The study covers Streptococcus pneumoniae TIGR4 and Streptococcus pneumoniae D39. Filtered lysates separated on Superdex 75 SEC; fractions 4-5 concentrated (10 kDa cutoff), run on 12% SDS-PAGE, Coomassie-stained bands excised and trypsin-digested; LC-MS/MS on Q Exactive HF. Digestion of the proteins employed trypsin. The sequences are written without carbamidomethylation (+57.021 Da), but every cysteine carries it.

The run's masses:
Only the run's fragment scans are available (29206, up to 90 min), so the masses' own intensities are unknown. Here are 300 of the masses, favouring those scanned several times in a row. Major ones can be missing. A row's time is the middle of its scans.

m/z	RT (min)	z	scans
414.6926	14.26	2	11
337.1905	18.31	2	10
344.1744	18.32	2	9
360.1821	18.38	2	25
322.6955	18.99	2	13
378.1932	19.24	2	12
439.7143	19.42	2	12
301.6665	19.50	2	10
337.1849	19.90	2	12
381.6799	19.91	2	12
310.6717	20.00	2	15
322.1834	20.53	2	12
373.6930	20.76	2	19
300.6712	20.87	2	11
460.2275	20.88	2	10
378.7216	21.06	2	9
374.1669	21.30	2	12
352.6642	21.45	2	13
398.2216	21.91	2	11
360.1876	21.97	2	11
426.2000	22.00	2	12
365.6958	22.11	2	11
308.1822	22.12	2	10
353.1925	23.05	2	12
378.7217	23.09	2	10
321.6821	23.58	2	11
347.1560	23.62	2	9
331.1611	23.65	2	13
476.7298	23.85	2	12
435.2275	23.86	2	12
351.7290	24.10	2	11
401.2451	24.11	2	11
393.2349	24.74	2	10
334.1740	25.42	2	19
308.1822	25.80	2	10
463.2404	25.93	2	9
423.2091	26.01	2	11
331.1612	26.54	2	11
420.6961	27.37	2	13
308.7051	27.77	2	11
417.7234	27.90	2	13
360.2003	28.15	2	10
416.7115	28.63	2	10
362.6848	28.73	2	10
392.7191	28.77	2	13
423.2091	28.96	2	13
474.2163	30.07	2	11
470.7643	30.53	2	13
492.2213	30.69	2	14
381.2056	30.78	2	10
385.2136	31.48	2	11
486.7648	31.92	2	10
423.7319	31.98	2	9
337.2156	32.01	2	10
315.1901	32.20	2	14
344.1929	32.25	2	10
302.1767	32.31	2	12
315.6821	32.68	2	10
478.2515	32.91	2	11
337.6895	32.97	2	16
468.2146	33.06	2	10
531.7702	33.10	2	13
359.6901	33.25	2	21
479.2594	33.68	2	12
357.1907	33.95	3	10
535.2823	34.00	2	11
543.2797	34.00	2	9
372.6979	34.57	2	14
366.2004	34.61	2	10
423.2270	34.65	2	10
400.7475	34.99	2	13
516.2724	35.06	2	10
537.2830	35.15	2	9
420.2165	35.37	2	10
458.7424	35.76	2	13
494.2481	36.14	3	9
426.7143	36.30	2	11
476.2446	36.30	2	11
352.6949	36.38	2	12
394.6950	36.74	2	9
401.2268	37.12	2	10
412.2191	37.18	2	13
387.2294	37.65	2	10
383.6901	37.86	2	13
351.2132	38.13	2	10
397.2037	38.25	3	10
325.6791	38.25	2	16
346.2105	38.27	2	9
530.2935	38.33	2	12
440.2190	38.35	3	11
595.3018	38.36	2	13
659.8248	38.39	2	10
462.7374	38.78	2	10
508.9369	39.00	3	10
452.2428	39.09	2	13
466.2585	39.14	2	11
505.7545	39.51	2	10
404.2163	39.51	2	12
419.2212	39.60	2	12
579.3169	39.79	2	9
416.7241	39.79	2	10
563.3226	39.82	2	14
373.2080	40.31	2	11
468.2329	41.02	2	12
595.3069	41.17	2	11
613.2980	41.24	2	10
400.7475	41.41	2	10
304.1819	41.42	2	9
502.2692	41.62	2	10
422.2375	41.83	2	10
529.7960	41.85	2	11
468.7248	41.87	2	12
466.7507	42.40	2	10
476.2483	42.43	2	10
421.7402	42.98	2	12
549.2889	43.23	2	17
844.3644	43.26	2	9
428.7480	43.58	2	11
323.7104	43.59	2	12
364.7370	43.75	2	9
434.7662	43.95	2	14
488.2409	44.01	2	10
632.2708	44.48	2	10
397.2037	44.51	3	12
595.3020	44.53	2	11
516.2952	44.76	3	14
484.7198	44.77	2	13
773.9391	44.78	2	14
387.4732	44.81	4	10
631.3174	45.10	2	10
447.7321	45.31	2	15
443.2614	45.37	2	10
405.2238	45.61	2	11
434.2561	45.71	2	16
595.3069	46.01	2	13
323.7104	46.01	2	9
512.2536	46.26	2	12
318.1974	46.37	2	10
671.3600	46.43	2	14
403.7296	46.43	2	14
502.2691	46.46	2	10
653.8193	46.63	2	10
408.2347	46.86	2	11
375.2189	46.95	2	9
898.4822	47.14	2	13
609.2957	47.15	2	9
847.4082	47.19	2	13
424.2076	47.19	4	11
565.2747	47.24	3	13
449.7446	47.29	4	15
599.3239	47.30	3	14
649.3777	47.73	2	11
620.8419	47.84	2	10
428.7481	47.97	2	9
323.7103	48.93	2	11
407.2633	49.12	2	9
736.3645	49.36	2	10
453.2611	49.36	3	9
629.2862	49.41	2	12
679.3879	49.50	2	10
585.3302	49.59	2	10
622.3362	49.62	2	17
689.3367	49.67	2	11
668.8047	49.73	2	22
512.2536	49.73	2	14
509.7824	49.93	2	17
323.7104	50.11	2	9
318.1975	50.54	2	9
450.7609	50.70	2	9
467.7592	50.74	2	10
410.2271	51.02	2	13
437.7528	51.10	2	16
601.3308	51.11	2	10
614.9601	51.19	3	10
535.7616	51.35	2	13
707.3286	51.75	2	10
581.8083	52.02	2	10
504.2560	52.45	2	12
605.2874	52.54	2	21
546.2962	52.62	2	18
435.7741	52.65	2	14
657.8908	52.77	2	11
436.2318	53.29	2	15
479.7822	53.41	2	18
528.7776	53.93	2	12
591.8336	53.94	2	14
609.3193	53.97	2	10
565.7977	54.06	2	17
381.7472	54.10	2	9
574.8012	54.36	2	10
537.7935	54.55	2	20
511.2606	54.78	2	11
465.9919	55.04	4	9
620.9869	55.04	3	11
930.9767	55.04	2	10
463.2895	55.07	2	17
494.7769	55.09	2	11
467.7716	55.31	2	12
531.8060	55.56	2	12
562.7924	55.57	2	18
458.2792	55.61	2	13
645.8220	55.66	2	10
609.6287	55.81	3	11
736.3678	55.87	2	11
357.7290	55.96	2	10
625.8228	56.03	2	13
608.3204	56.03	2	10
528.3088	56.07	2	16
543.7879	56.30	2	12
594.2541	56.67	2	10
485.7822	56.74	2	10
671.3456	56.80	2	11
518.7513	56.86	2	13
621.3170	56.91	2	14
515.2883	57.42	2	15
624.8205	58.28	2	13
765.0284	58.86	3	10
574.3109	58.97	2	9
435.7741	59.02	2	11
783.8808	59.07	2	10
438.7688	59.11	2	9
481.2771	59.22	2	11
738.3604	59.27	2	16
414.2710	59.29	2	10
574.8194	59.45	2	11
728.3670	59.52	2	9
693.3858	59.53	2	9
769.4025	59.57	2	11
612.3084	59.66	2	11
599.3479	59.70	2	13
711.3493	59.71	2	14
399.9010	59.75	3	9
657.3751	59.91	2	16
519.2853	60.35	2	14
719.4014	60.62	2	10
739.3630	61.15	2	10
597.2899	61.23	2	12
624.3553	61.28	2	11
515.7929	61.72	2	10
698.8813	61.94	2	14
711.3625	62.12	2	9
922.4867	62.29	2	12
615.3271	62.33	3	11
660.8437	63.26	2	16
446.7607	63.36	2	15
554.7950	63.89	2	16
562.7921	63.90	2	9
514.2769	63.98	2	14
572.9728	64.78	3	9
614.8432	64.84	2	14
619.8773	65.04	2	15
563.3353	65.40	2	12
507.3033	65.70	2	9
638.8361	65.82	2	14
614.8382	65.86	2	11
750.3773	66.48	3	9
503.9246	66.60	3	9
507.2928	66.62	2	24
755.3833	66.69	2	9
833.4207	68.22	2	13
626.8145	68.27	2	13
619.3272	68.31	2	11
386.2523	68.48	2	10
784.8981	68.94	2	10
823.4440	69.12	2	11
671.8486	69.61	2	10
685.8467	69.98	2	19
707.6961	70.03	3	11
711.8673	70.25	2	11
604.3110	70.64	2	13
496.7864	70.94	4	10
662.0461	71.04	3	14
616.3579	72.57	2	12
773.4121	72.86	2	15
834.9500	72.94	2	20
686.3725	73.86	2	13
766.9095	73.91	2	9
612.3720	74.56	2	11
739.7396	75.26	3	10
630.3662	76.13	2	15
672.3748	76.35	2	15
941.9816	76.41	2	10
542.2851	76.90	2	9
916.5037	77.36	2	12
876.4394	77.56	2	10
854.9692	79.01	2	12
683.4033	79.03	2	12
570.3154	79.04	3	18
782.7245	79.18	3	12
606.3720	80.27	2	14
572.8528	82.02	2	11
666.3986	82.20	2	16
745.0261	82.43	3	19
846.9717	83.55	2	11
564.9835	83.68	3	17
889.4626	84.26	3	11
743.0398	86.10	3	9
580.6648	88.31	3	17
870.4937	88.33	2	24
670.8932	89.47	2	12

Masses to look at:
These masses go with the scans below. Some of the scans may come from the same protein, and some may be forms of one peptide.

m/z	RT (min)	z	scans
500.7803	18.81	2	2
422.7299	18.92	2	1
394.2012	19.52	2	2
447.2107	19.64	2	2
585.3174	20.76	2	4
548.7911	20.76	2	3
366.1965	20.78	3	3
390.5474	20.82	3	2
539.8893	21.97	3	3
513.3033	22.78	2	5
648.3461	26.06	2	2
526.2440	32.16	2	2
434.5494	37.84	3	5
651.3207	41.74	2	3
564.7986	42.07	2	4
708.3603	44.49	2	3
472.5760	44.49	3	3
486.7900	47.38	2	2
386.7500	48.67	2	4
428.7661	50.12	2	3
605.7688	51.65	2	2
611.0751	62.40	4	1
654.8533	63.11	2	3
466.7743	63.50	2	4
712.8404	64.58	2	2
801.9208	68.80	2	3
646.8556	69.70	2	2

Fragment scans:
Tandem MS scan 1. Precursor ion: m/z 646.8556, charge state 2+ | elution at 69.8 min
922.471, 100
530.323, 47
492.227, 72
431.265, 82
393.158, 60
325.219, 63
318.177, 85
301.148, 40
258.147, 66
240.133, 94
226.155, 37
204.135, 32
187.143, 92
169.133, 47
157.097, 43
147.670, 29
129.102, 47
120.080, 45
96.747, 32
Interpretation: VGTIGGFMVINGK
How sure: secure, 99%
Matched peaks:
922.471, 100 y9
530.323, 47 y5
492.227, 72 unassigned
431.265, 82 y4
393.158, 60 internal-GGFM
325.219, 63 unassigned
318.177, 85 y3
301.148, 40 y3-NH3
258.147, 66 b3
240.133, 94 b3-H2O
226.155, 37 unassigned
204.135, 32 y2
187.143, 92 unassigned
169.133, 47 unassigned
157.097, 43 b2
147.670, 29 unassigned
129.102, 47 a2
120.080, 45 imm. F
96.747, 32 unassigned

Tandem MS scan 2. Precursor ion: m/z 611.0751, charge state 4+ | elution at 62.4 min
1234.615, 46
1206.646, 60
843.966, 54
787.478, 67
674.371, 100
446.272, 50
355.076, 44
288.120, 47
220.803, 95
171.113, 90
Interpretation: VATGEAGGITQHIGAYQIVENGKK
How sure: uncertain, 60%
Matched peaks:
1234.615, 46 unassigned
1206.646, 60 y11
843.966, 54 unassigned
787.478, 67 y7
674.371, 100 y6
446.272, 50 y4
355.076, 44 unassigned
288.120, 47 internal-TGE
220.803, 95 unassigned
171.113, 90 b2

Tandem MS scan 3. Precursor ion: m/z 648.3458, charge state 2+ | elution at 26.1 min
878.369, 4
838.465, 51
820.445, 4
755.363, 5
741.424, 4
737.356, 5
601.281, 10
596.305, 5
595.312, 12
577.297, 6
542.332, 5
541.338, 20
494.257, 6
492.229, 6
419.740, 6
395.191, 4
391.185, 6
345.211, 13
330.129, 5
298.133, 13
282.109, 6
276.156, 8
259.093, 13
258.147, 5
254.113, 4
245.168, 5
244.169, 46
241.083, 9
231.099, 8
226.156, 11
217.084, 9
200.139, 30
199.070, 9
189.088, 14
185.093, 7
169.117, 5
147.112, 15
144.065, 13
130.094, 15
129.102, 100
Interpretation: EEAKPAEPVTPK
How sure: secure, 99%
Matched peaks:
878.369, 4 unassigned
838.465, 51 y8
820.445, 4 y8-H2O
755.363, 5 b7
741.424, 4 y7
737.356, 5 b7-H2O
601.281, 10 unassigned
596.305, 5 unassigned
595.312, 12 internal-PAEPVT
577.297, 6 unassigned
542.332, 5 unassigned
541.338, 20 y5
494.257, 6 unassigned
492.229, 6 unassigned
419.740, 6 y8++
395.191, 4 internal-PAEP
391.185, 6 unassigned
345.211, 13 y3
330.129, 5 b3
298.133, 13 unassigned
282.109, 6 unassigned
276.156, 8 unassigned
259.093, 13 b2
258.147, 5 unassigned
254.113, 4 unassigned
245.168, 5 unassigned
244.169, 46 y2
241.083, 9 b2-H2O
231.099, 8 a2
226.156, 11 y2-H2O
217.084, 9 unassigned
200.139, 30 unassigned
199.070, 9 unassigned
189.088, 14 unassigned
185.093, 7 unassigned
169.117, 5 unassigned
147.112, 15 y1
144.065, 13 unassigned
130.094, 15 unassigned
129.102, 100 y1-H2O

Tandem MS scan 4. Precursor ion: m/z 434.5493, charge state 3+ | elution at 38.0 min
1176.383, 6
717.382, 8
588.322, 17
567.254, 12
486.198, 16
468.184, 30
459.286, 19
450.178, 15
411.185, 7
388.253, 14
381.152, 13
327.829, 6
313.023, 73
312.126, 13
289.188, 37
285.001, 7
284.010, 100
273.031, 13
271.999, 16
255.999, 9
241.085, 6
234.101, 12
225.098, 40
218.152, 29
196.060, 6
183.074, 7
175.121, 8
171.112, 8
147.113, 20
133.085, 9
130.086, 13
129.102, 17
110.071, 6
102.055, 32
Interpretation: SHSSSVEEAVAAK
How sure: secure, 99%
Matched peaks:
1176.383, 6 unassigned
717.382, 8 y7
588.322, 17 unassigned
567.254, 12 b6-H2O
486.198, 16 b5
468.184, 30 b5-H2O
459.286, 19 y5
450.178, 15 unassigned
411.185, 7 unassigned
388.253, 14 y4
381.152, 13 b4-H2O
327.829, 6 unassigned
313.023, 73 unassigned
312.126, 13 b3
289.188, 37 y3
285.001, 7 unassigned
284.010, 100 unassigned
273.031, 13 unassigned
271.999, 16 unassigned
255.999, 9 unassigned
241.085, 6 unassigned
234.101, 12 unassigned
225.098, 40 b2
218.152, 29 y2
196.060, 6 unassigned
183.074, 7 unassigned
175.121, 8 unassigned
171.112, 8 internal-AV
147.113, 20 y1
133.085, 9 unassigned
130.086, 13 y1-NH3
129.102, 17 y1-H2O
110.071, 6 imm. H
102.055, 32 imm. E

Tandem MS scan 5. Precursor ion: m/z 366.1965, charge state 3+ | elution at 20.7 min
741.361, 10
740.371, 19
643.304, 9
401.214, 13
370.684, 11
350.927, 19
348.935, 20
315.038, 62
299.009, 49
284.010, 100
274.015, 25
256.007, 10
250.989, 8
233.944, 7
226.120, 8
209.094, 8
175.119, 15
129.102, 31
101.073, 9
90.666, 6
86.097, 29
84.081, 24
Interpretation: IDKPGANPER
How sure: probable, 90%
Matched peaks:
741.361, 10 unassigned
740.371, 19 y7
643.304, 9 y6
401.214, 13 y3
370.684, 11 y7++
350.927, 19 unassigned
348.935, 20 unassigned
315.038, 62 unassigned
299.009, 49 unassigned
284.010, 100 unassigned
274.015, 25 unassigned
256.007, 10 unassigned
250.989, 8 unassigned
233.944, 7 unassigned
226.120, 8 unassigned
209.094, 8 unassigned
175.119, 15 y1
129.102, 31 unassigned
101.073, 9 unassigned
90.666, 6 unassigned
86.097, 29 imm. L/I
84.081, 24 imm. K-NH3

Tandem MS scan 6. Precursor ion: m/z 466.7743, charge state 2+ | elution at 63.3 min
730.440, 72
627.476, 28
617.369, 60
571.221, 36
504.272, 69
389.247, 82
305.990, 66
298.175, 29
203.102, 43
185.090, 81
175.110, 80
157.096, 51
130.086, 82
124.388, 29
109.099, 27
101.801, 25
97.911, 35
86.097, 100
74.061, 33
Interpretation: TTLLDTLR
How sure: secure, 99%
Matched peaks:
730.440, 72 y6
627.476, 28 unassigned
617.369, 60 y5
571.221, 36 unassigned
504.272, 69 y4
389.247, 82 y3
305.990, 66 unassigned
298.175, 29 b3-H2O
203.102, 43 b2
185.090, 81 b2-H2O
175.110, 80 a2
157.096, 51 unassigned
130.086, 82 unassigned
124.388, 29 unassigned
109.099, 27 unassigned
101.801, 25 unassigned
97.911, 35 unassigned
86.097, 100 imm. L/I
74.061, 33 a1

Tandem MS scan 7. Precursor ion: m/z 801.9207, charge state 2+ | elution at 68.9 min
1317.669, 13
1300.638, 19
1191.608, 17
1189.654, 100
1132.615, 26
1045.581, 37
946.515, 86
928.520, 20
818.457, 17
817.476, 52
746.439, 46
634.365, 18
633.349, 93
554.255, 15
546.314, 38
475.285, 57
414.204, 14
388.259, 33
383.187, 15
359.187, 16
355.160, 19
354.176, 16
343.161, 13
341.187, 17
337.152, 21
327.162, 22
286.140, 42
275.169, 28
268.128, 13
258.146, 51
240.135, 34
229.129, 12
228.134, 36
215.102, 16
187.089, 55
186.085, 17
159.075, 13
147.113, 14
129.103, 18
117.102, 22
Interpretation: ADVQGSVEALSASLQK
How sure: secure, 99%
Matched peaks:
1317.669, 13 unassigned
1300.638, 19 unassigned
1191.608, 17 unassigned
1189.654, 100 y12
1132.615, 26 y11
1045.581, 37 y10
946.515, 86 y9
928.520, 20 y9-H2O
818.457, 17 unassigned
817.476, 52 y8
746.439, 46 y7
634.365, 18 unassigned
633.349, 93 y6
554.255, 15 unassigned
546.314, 38 y5
475.285, 57 y4
414.204, 14 b4
388.259, 33 y3
383.187, 15 unassigned
359.187, 16 unassigned
355.160, 19 unassigned
354.176, 16 unassigned
343.161, 13 internal-DVQ
341.187, 17 unassigned
337.152, 21 unassigned
327.162, 22 unassigned
286.140, 42 b3
275.169, 28 y2
268.128, 13 b3-H2O
258.146, 51 a3
240.135, 34 unassigned
229.129, 12 unassigned
228.134, 36 internal-VQ
215.102, 16 internal-DV
187.089, 55 unassigned
186.085, 17 internal-QG
159.075, 13 a2
147.113, 14 y1
129.103, 18 y1-H2O
117.102, 22 unassigned

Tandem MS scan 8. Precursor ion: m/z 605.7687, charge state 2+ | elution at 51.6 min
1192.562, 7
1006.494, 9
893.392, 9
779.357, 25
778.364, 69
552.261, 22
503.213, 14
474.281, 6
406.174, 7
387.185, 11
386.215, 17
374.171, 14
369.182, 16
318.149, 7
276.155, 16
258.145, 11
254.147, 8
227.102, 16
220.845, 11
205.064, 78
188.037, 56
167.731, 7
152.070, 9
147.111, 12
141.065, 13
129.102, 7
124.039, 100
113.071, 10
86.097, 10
Interpretation: GM(+15.99)LDPEFEEK
How sure: secure, 99%
Matched peaks:
1192.562, 7 unassigned
1006.494, 9 unassigned
893.392, 9 y7
779.357, 25 unassigned
778.364, 69 y6
552.261, 22 y4
503.213, 14 internal-PEFE
474.281, 6 unassigned
406.174, 7 unassigned
387.185, 11 y3-H2O
386.215, 17 unassigned
374.171, 14 internal-PEF
369.182, 16 unassigned
318.149, 7 b3
276.155, 16 y2
258.145, 11 y2-H2O
254.147, 8 unassigned
227.102, 16 internal-PE
220.845, 11 unassigned
205.064, 78 b2
188.037, 56 unassigned
167.731, 7 unassigned
152.070, 9 unassigned
147.111, 12 y1
141.065, 13 b2-CH4SO
129.102, 7 y1-H2O
124.039, 100 unassigned
113.071, 10 unassigned
86.097, 10 imm. L/I

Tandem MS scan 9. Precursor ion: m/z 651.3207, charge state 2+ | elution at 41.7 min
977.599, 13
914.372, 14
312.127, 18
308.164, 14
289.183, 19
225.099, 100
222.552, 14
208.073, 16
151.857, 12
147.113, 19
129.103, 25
The same neutral mass as scan 4, at another charge, but 4 min later. Shared peaks include that scan's b2, b3, y1 and y3.
Interpretation: SHSSSVEEAVAAK
How sure: probable, 90%
Matched peaks:
977.599, 13 unassigned
914.372, 14 b9
312.127, 18 b3
308.164, 14 unassigned
289.183, 19 y3
225.099, 100 b2
222.552, 14 unassigned
208.073, 16 unassigned
151.857, 12 unassigned
147.113, 19 y1
129.103, 25 y1-H2O

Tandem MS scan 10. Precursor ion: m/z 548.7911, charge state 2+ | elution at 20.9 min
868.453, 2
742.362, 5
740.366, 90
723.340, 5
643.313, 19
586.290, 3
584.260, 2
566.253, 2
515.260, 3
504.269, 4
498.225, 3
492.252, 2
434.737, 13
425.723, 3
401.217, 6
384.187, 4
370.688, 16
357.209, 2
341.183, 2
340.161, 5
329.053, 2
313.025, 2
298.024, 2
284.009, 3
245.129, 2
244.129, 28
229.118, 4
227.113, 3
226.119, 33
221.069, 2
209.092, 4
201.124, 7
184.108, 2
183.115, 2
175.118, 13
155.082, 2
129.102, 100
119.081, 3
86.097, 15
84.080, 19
The same neutral mass as scan 5, in a different charge state and at about the same time. Shared peaks include scan 5's y1, y3, y6, y7 and y7++.
Interpretation: IDKPGANPER
How sure: secure, 99%
Matched peaks:
868.453, 2 y8
742.362, 5 unassigned
740.366, 90 y7
723.340, 5 y7-NH3
643.313, 19 y6
586.290, 3 y5
584.260, 2 unassigned
566.253, 2 internal-PGANPE
515.260, 3 y4
504.269, 4 unassigned
498.225, 3 y4-NH3
492.252, 2 y9++
434.737, 13 y8++
425.723, 3 y8-H2O++
401.217, 6 y3
384.187, 4 y3-NH3
370.688, 16 y7++
357.209, 2 b3
341.183, 2 internal-DKP
340.161, 5 internal-PGAN
329.053, 2 unassigned
313.025, 2 unassigned
298.024, 2 unassigned
284.009, 3 unassigned
245.129, 2 internal-DK M+1
244.129, 28 internal-DK
229.118, 4 b2
227.113, 3 unassigned
226.119, 33 internal-PGA
221.069, 2 unassigned
209.092, 4 unassigned
201.124, 7 a2
184.108, 2 unassigned
183.115, 2 unassigned
175.118, 13 y1
155.082, 2 internal-PG
129.102, 100 unassigned
119.081, 3 unassigned
86.097, 15 imm. L/I
84.080, 19 imm. K-NH3

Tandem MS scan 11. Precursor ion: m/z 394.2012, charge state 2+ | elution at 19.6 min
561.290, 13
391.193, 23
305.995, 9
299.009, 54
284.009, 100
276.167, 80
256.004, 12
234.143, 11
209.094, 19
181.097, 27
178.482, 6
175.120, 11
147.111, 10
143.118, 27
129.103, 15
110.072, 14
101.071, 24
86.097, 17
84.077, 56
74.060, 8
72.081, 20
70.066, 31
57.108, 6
Interpretation: EPAVDTR
How sure: probable, 95%
Matched peaks:
561.290, 13 y5
391.193, 23 y3
305.995, 9 unassigned
299.009, 54 unassigned
284.009, 100 unassigned
276.167, 80 y2
256.004, 12 unassigned
234.143, 11 unassigned
209.094, 19 b2-H2O
181.097, 27 unassigned
178.482, 6 unassigned
175.120, 11 y1
147.111, 10 unassigned
143.118, 27 unassigned
129.103, 15 unassigned
110.072, 14 unassigned
101.071, 24 unassigned
86.097, 17 unassigned
84.077, 56 unassigned
74.060, 8 imm. T
72.081, 20 imm. V
70.066, 31 imm. P
57.108, 6 unassigned

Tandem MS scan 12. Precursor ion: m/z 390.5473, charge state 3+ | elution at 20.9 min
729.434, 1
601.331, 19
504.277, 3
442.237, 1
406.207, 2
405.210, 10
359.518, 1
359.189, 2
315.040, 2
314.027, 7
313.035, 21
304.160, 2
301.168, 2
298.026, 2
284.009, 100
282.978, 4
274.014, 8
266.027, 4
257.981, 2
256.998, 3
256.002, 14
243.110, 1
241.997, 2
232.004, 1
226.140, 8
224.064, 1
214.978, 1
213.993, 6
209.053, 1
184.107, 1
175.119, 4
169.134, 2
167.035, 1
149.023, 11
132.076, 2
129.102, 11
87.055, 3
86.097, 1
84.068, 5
Interpretation: NQTPKPVTER
How sure: secure, 99%
Matched peaks:
729.434, 1 y6
601.331, 19 y5
504.277, 3 y4
442.237, 1 unassigned
406.207, 2 unassigned
405.210, 10 y3
359.518, 1 unassigned
359.189, 2 unassigned
315.040, 2 unassigned
314.027, 7 unassigned
313.035, 21 unassigned
304.160, 2 y2
301.168, 2 y5++
298.026, 2 unassigned
284.009, 100 unassigned
282.978, 4 unassigned
274.014, 8 unassigned
266.027, 4 unassigned
257.981, 2 unassigned
256.998, 3 unassigned
256.002, 14 unassigned
243.110, 1 b2
241.997, 2 unassigned
232.004, 1 unassigned
226.140, 8 unassigned
224.064, 1 unassigned
214.978, 1 unassigned
213.993, 6 unassigned
209.053, 1 unassigned
184.107, 1 unassigned
175.119, 4 y1
169.134, 2 unassigned
167.035, 1 unassigned
149.023, 11 unassigned
132.076, 2 unassigned
129.102, 11 unassigned
87.055, 3 a1
86.097, 1 unassigned
84.068, 5 unassigned

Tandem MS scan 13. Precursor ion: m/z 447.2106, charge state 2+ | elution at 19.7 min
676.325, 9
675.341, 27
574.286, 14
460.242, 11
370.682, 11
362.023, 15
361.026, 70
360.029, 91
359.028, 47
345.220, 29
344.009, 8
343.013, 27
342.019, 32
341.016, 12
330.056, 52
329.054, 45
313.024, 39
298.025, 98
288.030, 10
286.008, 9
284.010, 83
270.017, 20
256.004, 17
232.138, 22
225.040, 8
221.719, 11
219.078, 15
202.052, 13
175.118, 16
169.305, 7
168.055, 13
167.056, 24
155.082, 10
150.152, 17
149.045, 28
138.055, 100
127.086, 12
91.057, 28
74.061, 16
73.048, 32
Interpretation: AM(+15.99)TNDLGR
How sure: probable, 90%
Matched peaks:
676.325, 9 unassigned
675.341, 27 y6
574.286, 14 y5
460.242, 11 y4
370.682, 11 unassigned
362.023, 15 unassigned
361.026, 70 unassigned
360.029, 91 unassigned
359.028, 47 unassigned
345.220, 29 y3
344.009, 8 unassigned
343.013, 27 unassigned
342.019, 32 unassigned
341.016, 12 unassigned
330.056, 52 unassigned
329.054, 45 unassigned
313.024, 39 unassigned
298.025, 98 unassigned
288.030, 10 unassigned
286.008, 9 unassigned
284.010, 83 unassigned
270.017, 20 unassigned
256.004, 17 unassigned
232.138, 22 y2
225.040, 8 unassigned
221.719, 11 unassigned
219.078, 15 b2
202.052, 13 unassigned
175.118, 16 y1
169.305, 7 unassigned
168.055, 13 unassigned
167.056, 24 unassigned
155.082, 10 unassigned
150.152, 17 unassigned
149.045, 28 unassigned
138.055, 100 unassigned
127.086, 12 unassigned
91.057, 28 unassigned
74.061, 16 imm. T
73.048, 32 unassigned

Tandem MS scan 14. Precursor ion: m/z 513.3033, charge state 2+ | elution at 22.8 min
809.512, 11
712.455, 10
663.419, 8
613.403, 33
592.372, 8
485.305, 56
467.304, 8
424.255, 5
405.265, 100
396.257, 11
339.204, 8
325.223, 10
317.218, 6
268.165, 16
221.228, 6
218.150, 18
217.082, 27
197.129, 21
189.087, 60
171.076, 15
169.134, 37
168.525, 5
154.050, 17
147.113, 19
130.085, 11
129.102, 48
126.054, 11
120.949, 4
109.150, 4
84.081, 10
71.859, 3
Interpretation: SEPVKPAVAK
How sure: secure, 99%
Matched peaks:
809.512, 11 unassigned
712.455, 10 unassigned
663.419, 8 unassigned
613.403, 33 y6
592.372, 8 unassigned
485.305, 56 y5
467.304, 8 unassigned
424.255, 5 unassigned
405.265, 100 y8++
396.257, 11 internal-VKPA
339.204, 8 internal-PAVA
325.223, 10 internal-PVK
317.218, 6 y3
268.165, 16 internal-PAV
221.228, 6 unassigned
218.150, 18 y2
217.082, 27 b2
197.129, 21 internal-PV
189.087, 60 a2
171.076, 15 unassigned
169.134, 37 internal-PV-CO
168.525, 5 unassigned
154.050, 17 unassigned
147.113, 19 y1
130.085, 11 y1-NH3
129.102, 48 y1-H2O
126.054, 11 unassigned
120.949, 4 unassigned
109.150, 4 unassigned
84.081, 10 imm. K-NH3
71.859, 3 unassigned

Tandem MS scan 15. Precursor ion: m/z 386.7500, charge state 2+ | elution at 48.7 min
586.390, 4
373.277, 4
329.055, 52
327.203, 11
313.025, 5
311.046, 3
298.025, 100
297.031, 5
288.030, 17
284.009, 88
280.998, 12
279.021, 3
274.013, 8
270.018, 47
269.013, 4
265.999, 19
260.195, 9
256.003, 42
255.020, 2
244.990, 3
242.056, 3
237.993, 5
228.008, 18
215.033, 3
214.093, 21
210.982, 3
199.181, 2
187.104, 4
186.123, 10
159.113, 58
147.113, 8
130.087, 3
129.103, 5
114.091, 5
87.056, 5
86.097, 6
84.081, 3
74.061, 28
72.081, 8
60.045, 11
Interpretation: SVNVIIK
How sure: probable, 95%
Matched peaks:
586.390, 4 y5
373.277, 4 y3
329.055, 52 unassigned
327.203, 11 unassigned
313.025, 5 unassigned
311.046, 3 unassigned
298.025, 100 unassigned
297.031, 5 unassigned
288.030, 17 unassigned
284.009, 88 unassigned
280.998, 12 unassigned
279.021, 3 unassigned
274.013, 8 unassigned
270.018, 47 unassigned
269.013, 4 unassigned
265.999, 19 unassigned
260.195, 9 y2
256.003, 42 unassigned
255.020, 2 unassigned
244.990, 3 unassigned
242.056, 3 unassigned
237.993, 5 unassigned
228.008, 18 unassigned
215.033, 3 unassigned
214.093, 21 unassigned
210.982, 3 unassigned
199.181, 2 unassigned
187.104, 4 b2
186.123, 10 unassigned
159.113, 58 a2
147.113, 8 y1
130.087, 3 y1-NH3
129.103, 5 y1-H2O
114.091, 5 unassigned
87.056, 5 imm. N
86.097, 6 imm. L/I
84.081, 3 imm. K-NH3
74.061, 28 unassigned
72.081, 8 imm. V
60.045, 11 a1

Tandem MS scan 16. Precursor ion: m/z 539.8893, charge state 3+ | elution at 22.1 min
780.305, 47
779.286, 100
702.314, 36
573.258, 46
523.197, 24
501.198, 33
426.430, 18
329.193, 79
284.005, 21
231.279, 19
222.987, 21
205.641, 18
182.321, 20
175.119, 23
Interpretation: NRDDYDHEEDGPR
How sure: secure, 99%
Matched peaks:
780.305, 47 unassigned
779.286, 100 b6
702.314, 36 y6
573.258, 46 y5
523.197, 24 b8++
501.198, 33 b4
426.430, 18 unassigned
329.193, 79 y3
284.005, 21 unassigned
231.279, 19 unassigned
222.987, 21 unassigned
205.641, 18 unassigned
182.321, 20 unassigned
175.119, 23 y1

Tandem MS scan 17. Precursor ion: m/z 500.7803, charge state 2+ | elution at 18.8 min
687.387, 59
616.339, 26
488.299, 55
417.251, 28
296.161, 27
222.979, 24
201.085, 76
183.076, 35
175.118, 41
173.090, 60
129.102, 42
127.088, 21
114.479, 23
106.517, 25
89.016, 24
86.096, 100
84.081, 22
Interpretation: EALAQANKR
How sure: secure, 99%
Matched peaks:
687.387, 59 y6
616.339, 26 y5
488.299, 55 y4
417.251, 28 y3
296.161, 27 b3-H2O
222.979, 24 unassigned
201.085, 76 b2
183.076, 35 b2-H2O
175.118, 41 y1
173.090, 60 a2
129.102, 42 unassigned
127.088, 21 unassigned
114.479, 23 unassigned
106.517, 25 unassigned
89.016, 24 unassigned
86.096, 100 imm. L/I
84.081, 22 imm. K-NH3

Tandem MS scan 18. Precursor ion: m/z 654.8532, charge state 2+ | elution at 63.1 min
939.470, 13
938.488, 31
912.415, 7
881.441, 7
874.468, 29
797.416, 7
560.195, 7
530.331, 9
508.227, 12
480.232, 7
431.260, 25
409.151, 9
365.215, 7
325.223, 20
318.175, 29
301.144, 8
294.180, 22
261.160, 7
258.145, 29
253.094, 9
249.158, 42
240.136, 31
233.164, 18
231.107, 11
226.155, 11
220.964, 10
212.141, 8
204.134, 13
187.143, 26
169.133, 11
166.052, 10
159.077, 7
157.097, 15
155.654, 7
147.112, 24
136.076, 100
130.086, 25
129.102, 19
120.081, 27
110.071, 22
Against scan 1, this peptide measures about 16.00 Da heavier. Recurring here: that scan's b2, b3, y2, y3, y4 and y5.
Interpretation: VGTIGGFM(+15.99)VINGK
How sure: secure, 99%
Matched peaks:
939.470, 13 unassigned
938.488, 31 y9
912.415, 7 unassigned
881.441, 7 y8
874.468, 29 unassigned
797.416, 7 unassigned
560.195, 7 unassigned
530.331, 9 y5
508.227, 12 unassigned
480.232, 7 unassigned
431.260, 25 y4
409.151, 9 internal-GGFM(+15.99)
365.215, 7 unassigned
325.223, 20 unassigned
318.175, 29 y3
301.144, 8 unassigned
294.180, 22 unassigned
261.160, 7 unassigned
258.145, 29 b3
253.094, 9 unassigned
249.158, 42 unassigned
240.136, 31 b3-H2O
233.164, 18 unassigned
231.107, 11 unassigned
226.155, 11 unassigned
220.964, 10 unassigned
212.141, 8 unassigned
204.134, 13 y2
187.143, 26 unassigned
169.133, 11 unassigned
166.052, 10 unassigned
159.077, 7 unassigned
157.097, 15 b2
155.654, 7 unassigned
147.112, 24 y1
136.076, 100 unassigned
130.086, 25 y1-NH3
129.102, 19 a2
120.081, 27 imm. F
110.071, 22 unassigned

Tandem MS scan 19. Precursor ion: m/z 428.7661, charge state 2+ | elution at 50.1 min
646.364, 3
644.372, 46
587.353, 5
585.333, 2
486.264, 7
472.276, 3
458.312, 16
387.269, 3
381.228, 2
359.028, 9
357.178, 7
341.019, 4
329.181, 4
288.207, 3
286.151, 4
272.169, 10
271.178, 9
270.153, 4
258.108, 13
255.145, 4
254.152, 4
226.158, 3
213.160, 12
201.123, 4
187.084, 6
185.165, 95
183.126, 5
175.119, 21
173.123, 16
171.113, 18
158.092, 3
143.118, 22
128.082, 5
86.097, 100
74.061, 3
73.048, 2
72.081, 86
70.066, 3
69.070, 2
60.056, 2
Interpretation: VIGEAVIR
How sure: secure, 99%
Matched peaks:
646.364, 3 unassigned
644.372, 46 y6
587.353, 5 y5
585.333, 2 unassigned
486.264, 7 unassigned
472.276, 3 unassigned
458.312, 16 y4
387.269, 3 y3
381.228, 2 unassigned
359.028, 9 unassigned
357.178, 7 internal-GEAV
341.019, 4 unassigned
329.181, 4 unassigned
288.207, 3 y2
286.151, 4 unassigned
272.169, 10 unassigned
271.178, 9 y2-NH3
270.153, 4 unassigned
258.108, 13 internal-GEA
255.145, 4 unassigned
254.152, 4 unassigned
226.158, 3 unassigned
213.160, 12 b2
201.123, 4 unassigned
187.084, 6 unassigned
185.165, 95 a2
183.126, 5 unassigned
175.119, 21 y1
173.123, 16 unassigned
171.113, 18 internal-IG
158.092, 3 y1-NH3
143.118, 22 internal-IG-CO
128.082, 5 unassigned
86.097, 100 imm. L/I
74.061, 3 unassigned
73.048, 2 unassigned
72.081, 86 imm. V
70.066, 3 unassigned
69.070, 2 unassigned
60.056, 2 unassigned

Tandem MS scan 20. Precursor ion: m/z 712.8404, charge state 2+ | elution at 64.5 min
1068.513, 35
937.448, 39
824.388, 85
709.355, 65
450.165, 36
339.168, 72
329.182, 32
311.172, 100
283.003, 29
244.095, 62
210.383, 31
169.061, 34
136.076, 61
Interpretation: EGGLMIDGYNDIK
How sure: probable, 90%
Matched peaks:
1068.513, 35 y9
937.448, 39 unassigned
824.388, 85 y7
709.355, 65 y6
450.165, 36 internal-DGYN
339.168, 72 b4-H2O
329.182, 32 unassigned
311.172, 100 unassigned
283.003, 29 unassigned
244.095, 62 b3
210.383, 31 unassigned
169.061, 34 b2-H2O
136.076, 61 imm. Y

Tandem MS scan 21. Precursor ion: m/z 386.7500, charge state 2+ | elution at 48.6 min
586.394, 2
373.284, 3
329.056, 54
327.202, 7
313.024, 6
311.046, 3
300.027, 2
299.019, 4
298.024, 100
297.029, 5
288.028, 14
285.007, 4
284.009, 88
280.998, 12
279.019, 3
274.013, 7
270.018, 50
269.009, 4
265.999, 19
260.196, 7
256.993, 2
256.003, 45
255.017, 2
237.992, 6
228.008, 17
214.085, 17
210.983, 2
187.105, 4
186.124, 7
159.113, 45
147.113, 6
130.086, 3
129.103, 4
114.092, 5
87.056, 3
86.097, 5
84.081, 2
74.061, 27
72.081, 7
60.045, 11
The same precursor as scan 15 and at about the same time. Recurring here: that scan's b2, y1, y2, y3 and y5.
Interpretation: SVNVIIK
How sure: probable, 90%
Matched peaks:
586.394, 2 y5
373.284, 3 y3
329.056, 54 unassigned
327.202, 7 unassigned
313.024, 6 unassigned
311.046, 3 unassigned
300.027, 2 unassigned
299.019, 4 unassigned
298.024, 100 unassigned
297.029, 5 unassigned
288.028, 14 unassigned
285.007, 4 unassigned
284.009, 88 unassigned
280.998, 12 unassigned
279.019, 3 unassigned
274.013, 7 unassigned
270.018, 50 unassigned
269.009, 4 unassigned
265.999, 19 unassigned
260.196, 7 y2
256.993, 2 unassigned
256.003, 45 unassigned
255.017, 2 unassigned
237.992, 6 unassigned
228.008, 17 unassigned
214.085, 17 unassigned
210.983, 2 unassigned
187.105, 4 b2
186.124, 7 unassigned
159.113, 45 a2
147.113, 6 y1
130.086, 3 y1-NH3
129.103, 4 y1-H2O
114.092, 5 unassigned
87.056, 3 imm. N
86.097, 5 imm. L/I
84.081, 2 imm. K-NH3
74.061, 27 unassigned
72.081, 7 imm. V
60.045, 11 a1

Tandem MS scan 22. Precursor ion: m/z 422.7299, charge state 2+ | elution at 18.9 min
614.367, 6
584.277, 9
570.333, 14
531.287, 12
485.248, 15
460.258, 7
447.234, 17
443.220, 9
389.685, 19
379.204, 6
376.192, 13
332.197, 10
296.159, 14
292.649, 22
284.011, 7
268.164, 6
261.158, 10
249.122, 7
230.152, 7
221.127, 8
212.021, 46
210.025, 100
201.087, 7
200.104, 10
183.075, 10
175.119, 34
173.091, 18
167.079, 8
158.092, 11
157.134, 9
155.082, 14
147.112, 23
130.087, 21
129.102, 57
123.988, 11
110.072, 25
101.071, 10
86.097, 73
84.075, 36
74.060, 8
Relative to scan 17, the neutral mass is about 156.10 Da lighter. The peaks in common include scan 17's b2. Moved by the same mass: that scan's y3 to 261.158 (y2 here), y4 to 332.197 (y3 here), y6 to 531.287 (y5 here).
Interpretation: EALAQANK
How sure: secure, 99%
Matched peaks:
614.367, 6 unassigned
584.277, 9 unassigned
570.333, 14 unassigned
531.287, 12 y5
485.248, 15 unassigned
460.258, 7 y4
447.234, 17 unassigned
443.220, 9 y4-NH3
389.685, 19 unassigned
379.204, 6 unassigned
376.192, 13 unassigned
332.197, 10 y3
296.159, 14 b3-H2O
292.649, 22 unassigned
284.011, 7 unassigned
268.164, 6 unassigned
261.158, 10 y2
249.122, 7 unassigned
230.152, 7 unassigned
221.127, 8 unassigned
212.021, 46 unassigned
210.025, 100 unassigned
201.087, 7 b2
200.104, 10 unassigned
183.075, 10 b2-H2O
175.119, 34 unassigned
173.091, 18 a2
167.079, 8 unassigned
158.092, 11 unassigned
157.134, 9 unassigned
155.082, 14 unassigned
147.112, 23 y1
130.087, 21 y1-NH3
129.102, 57 y1-H2O
123.988, 11 unassigned
110.072, 25 unassigned
101.071, 10 imm. Q
86.097, 73 imm. L/I
84.075, 36 unassigned
74.060, 8 unassigned

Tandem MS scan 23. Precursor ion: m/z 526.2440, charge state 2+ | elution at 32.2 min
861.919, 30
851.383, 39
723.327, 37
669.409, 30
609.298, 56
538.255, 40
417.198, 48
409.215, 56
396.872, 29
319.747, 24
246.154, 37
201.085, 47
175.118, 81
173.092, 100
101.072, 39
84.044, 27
Interpretation: AEQNAEYAR
How sure: secure, 99%
Matched peaks:
861.919, 30 unassigned
851.383, 39 y7
723.327, 37 y6
669.409, 30 unassigned
609.298, 56 y5
538.255, 40 y4
417.198, 48 y7-H2O++
409.215, 56 y3
396.872, 29 unassigned
319.747, 24 unassigned
246.154, 37 y2
201.085, 47 b2
175.118, 81 y1
173.092, 100 a2
101.072, 39 unassigned
84.044, 27 imm. E-H2O

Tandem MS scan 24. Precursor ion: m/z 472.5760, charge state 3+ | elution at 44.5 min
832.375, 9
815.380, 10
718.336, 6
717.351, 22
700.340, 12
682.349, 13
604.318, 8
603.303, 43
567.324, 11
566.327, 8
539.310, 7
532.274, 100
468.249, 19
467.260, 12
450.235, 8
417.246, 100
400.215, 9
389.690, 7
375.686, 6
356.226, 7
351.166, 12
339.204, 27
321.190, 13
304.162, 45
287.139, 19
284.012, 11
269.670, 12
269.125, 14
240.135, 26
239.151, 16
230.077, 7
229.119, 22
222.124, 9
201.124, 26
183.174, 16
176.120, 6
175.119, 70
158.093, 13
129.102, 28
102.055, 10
Interpretation: QKVEVDNADIER
How sure: secure, 99%
Matched peaks:
832.375, 9 y7
815.380, 10 unassigned
718.336, 6 unassigned
717.351, 22 y6
700.340, 12 unassigned
682.349, 13 b6-NH3
604.318, 8 unassigned
603.303, 43 y5
567.324, 11 b5-NH3
566.327, 8 b5-H2O
539.310, 7 unassigned
532.274, 100 y4
468.249, 19 b4-NH3
467.260, 12 b4-H2O
450.235, 8 unassigned
417.246, 100 y3
400.215, 9 y3-NH3
389.690, 7 unassigned
375.686, 6 unassigned
356.226, 7 b3
351.166, 12 unassigned
339.204, 27 b3-NH3
321.190, 13 unassigned
304.162, 45 y2
287.139, 19 y2-NH3
284.012, 11 unassigned
269.670, 12 unassigned
269.125, 14 unassigned
240.135, 26 b2-NH3
239.151, 16 b2-H2O
230.077, 7 internal-DN
229.119, 22 internal-VE
222.124, 9 unassigned
201.124, 26 internal-VE-CO
183.174, 16 unassigned
176.120, 6 unassigned
175.119, 70 y1
158.093, 13 y1-NH3
129.102, 28 unassigned
102.055, 10 imm. E

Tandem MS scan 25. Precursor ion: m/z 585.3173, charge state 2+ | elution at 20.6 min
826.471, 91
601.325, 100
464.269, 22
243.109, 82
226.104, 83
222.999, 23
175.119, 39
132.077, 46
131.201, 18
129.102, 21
The same neutral mass as scan 12, in a different charge state and at about the same time. Shared peaks include scan 12's b2, y1 and y5.
Interpretation: NQTPKPVTER
How sure: probable, 90%
Matched peaks:
826.471, 91 y7
601.325, 100 y5
464.269, 22 y8++
243.109, 82 b2
226.104, 83 unassigned
222.999, 23 unassigned
175.119, 39 y1
132.077, 46 unassigned
131.201, 18 unassigned
129.102, 21 unassigned

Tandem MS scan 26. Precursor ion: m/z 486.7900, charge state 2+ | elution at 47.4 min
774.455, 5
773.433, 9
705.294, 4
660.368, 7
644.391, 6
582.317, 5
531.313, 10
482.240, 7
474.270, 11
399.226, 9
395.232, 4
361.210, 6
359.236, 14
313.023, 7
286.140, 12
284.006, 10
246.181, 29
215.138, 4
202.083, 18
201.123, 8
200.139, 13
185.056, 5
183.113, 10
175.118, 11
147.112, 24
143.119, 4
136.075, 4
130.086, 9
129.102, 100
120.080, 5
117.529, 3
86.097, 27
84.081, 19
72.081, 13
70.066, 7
Interpretation: AKELGLDVK
How sure: secure, 99%
Matched peaks:
774.455, 5 unassigned
773.433, 9 y7
705.294, 4 unassigned
660.368, 7 unassigned
644.391, 6 y6
582.317, 5 unassigned
531.313, 10 y5
482.240, 7 unassigned
474.270, 11 unassigned
399.226, 9 internal-LGLD
395.232, 4 unassigned
361.210, 6 y3
359.236, 14 unassigned
313.023, 7 unassigned
286.140, 12 internal-GLD
284.006, 10 unassigned
246.181, 29 y2
215.138, 4 unassigned
202.083, 18 unassigned
201.123, 8 unassigned
200.139, 13 b2
185.056, 5 unassigned
183.113, 10 b2-NH3
175.118, 11 unassigned
147.112, 24 y1
143.119, 4 unassigned
136.075, 4 unassigned
130.086, 9 y1-NH3
129.102, 100 y1-H2O
120.080, 5 unassigned
117.529, 3 unassigned
86.097, 27 imm. L/I
84.081, 19 imm. K-NH3
72.081, 13 imm. V
70.066, 7 unassigned

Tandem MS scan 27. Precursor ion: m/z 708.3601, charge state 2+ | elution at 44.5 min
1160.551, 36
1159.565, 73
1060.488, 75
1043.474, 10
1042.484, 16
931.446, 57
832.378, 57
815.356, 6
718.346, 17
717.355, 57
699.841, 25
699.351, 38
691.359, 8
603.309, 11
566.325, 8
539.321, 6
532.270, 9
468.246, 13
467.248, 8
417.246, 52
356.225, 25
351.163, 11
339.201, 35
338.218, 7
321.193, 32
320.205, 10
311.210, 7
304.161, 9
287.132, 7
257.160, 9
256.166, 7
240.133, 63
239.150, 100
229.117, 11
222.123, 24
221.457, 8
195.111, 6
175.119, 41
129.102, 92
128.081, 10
Same neutral mass as scan 24, in a different charge state and at about the same time. Recurring here: that scan's b3, y1, y2, y3, y4, y5, y6 and y7.
Interpretation: QKVEVDNADIER
How sure: secure, 99%
Matched peaks:
1160.551, 36 unassigned
1159.565, 73 y10
1060.488, 75 y9
1043.474, 10 unassigned
1042.484, 16 y9-H2O
931.446, 57 y8
832.378, 57 y7
815.356, 6 y7-NH3
718.346, 17 unassigned
717.355, 57 y6
699.841, 25 precursor-NH3++
699.351, 38 precursor-H2O++
691.359, 8 unassigned
603.309, 11 y5
566.325, 8 b5-H2O
539.321, 6 unassigned
532.270, 9 y4
468.246, 13 b4-NH3
467.248, 8 unassigned
417.246, 52 y3
356.225, 25 b3
351.163, 11 unassigned
339.201, 35 b3-NH3
338.218, 7 b3-H2O
321.193, 32 unassigned
320.205, 10 unassigned
311.210, 7 unassigned
304.161, 9 y2
287.132, 7 y2-NH3
257.160, 9 b2
256.166, 7 unassigned
240.133, 63 b2-NH3
239.150, 100 b2-H2O
229.117, 11 internal-VE
222.123, 24 unassigned
221.457, 8 unassigned
195.111, 6 unassigned
175.119, 41 y1
129.102, 92 unassigned
128.081, 10 unassigned

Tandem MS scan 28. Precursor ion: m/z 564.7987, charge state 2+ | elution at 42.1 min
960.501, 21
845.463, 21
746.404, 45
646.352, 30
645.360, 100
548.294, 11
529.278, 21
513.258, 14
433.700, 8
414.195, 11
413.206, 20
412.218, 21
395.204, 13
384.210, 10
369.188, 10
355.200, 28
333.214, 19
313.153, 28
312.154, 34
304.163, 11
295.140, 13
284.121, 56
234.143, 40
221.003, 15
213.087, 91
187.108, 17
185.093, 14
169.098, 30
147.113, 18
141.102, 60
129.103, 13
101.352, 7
Interpretation: APDVTPSQVSK
How sure: secure, 99%
Matched peaks:
960.501, 21 y9
845.463, 21 y8
746.404, 45 y7
646.352, 30 unassigned
645.360, 100 y6
548.294, 11 y5
529.278, 21 y10++
513.258, 14 unassigned
433.700, 8 unassigned
414.195, 11 internal-TPSQ
413.206, 20 internal-PDVT
412.218, 21 internal-PSQV
395.204, 13 unassigned
384.210, 10 unassigned
369.188, 10 unassigned
355.200, 28 unassigned
333.214, 19 y3
313.153, 28 unassigned
312.154, 34 internal-PDV
304.163, 11 unassigned
295.140, 13 unassigned
284.121, 56 b3
234.143, 40 y2
221.003, 15 unassigned
213.087, 91 internal-PD
187.108, 17 internal-VS
185.093, 14 internal-PS
169.098, 30 b2
147.113, 18 y1
141.102, 60 a2
129.103, 13 y1-H2O
101.352, 7 unassigned

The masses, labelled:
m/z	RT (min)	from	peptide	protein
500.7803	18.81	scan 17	EALAQANKR	infB
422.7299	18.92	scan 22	EALAQANK	infB
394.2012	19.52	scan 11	EPAVDTR	infB
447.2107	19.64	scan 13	AM(+15.99)TNDLGR	infB
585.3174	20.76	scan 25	NQTPKPVTER	infB
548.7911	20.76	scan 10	IDKPGANPER	infB
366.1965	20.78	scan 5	IDKPGANPER	infB
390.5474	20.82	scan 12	NQTPKPVTER	infB
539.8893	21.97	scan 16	NRDDYDHEEDGPR	infB
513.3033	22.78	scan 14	SEPVKPAVAK	infB
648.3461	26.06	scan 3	EEAKPAEPVTPK	infB
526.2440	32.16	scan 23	AEQNAEYAR	infB
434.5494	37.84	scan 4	SHSSSVEEAVAAK	infB
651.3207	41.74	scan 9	SHSSSVEEAVAAK	infB
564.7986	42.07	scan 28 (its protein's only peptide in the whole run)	APDVTPSQVSK	Transcriptional regulator, MarR family protein (A0A0H2ZNZ9) (rests on one peptide)
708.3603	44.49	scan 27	QKVEVDNADIER	infB
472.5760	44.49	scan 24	QKVEVDNADIER	infB
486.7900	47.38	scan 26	AKELGLDVK	infB
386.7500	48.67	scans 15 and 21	SVNVIIK	infB
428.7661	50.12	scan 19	VIGEAVIR	infB
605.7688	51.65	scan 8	GM(+15.99)LDPEFEEK	infB
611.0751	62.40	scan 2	VATGEAGGITQHIGAYQIVENGKK (uncertain)	infB, if the peptide is right
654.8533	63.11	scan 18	VGTIGGFM(+15.99)VINGK	infB
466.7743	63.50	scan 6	TTLLDTLR	infB
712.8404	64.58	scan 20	EGGLMIDGYNDIK	infB
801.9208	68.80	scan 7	ADVQGSVEALSASLQK	infB
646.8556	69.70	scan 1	VGTIGGFMVINGK	infB

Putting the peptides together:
- Scans 1, 3, 4, 5, 6, 7, 8, 9, 10, 11, 12, 13, 14, 15, 16, 17, 18, 19, 20, 21, 22, 23, 24, 25, 26 and 27: 20 peptides of Translation initiation factor IF-2 (infB, Q97S57). These scans cover residues 24-45, 104-125, 233-241, 255-263, 295-301, 311-323, 359-368, 434-445, 476-483, 571-580, 679-686, 759-781, 855-872, 880-892 and 931-943 of its 958 residues. Scan 2 may belong here too.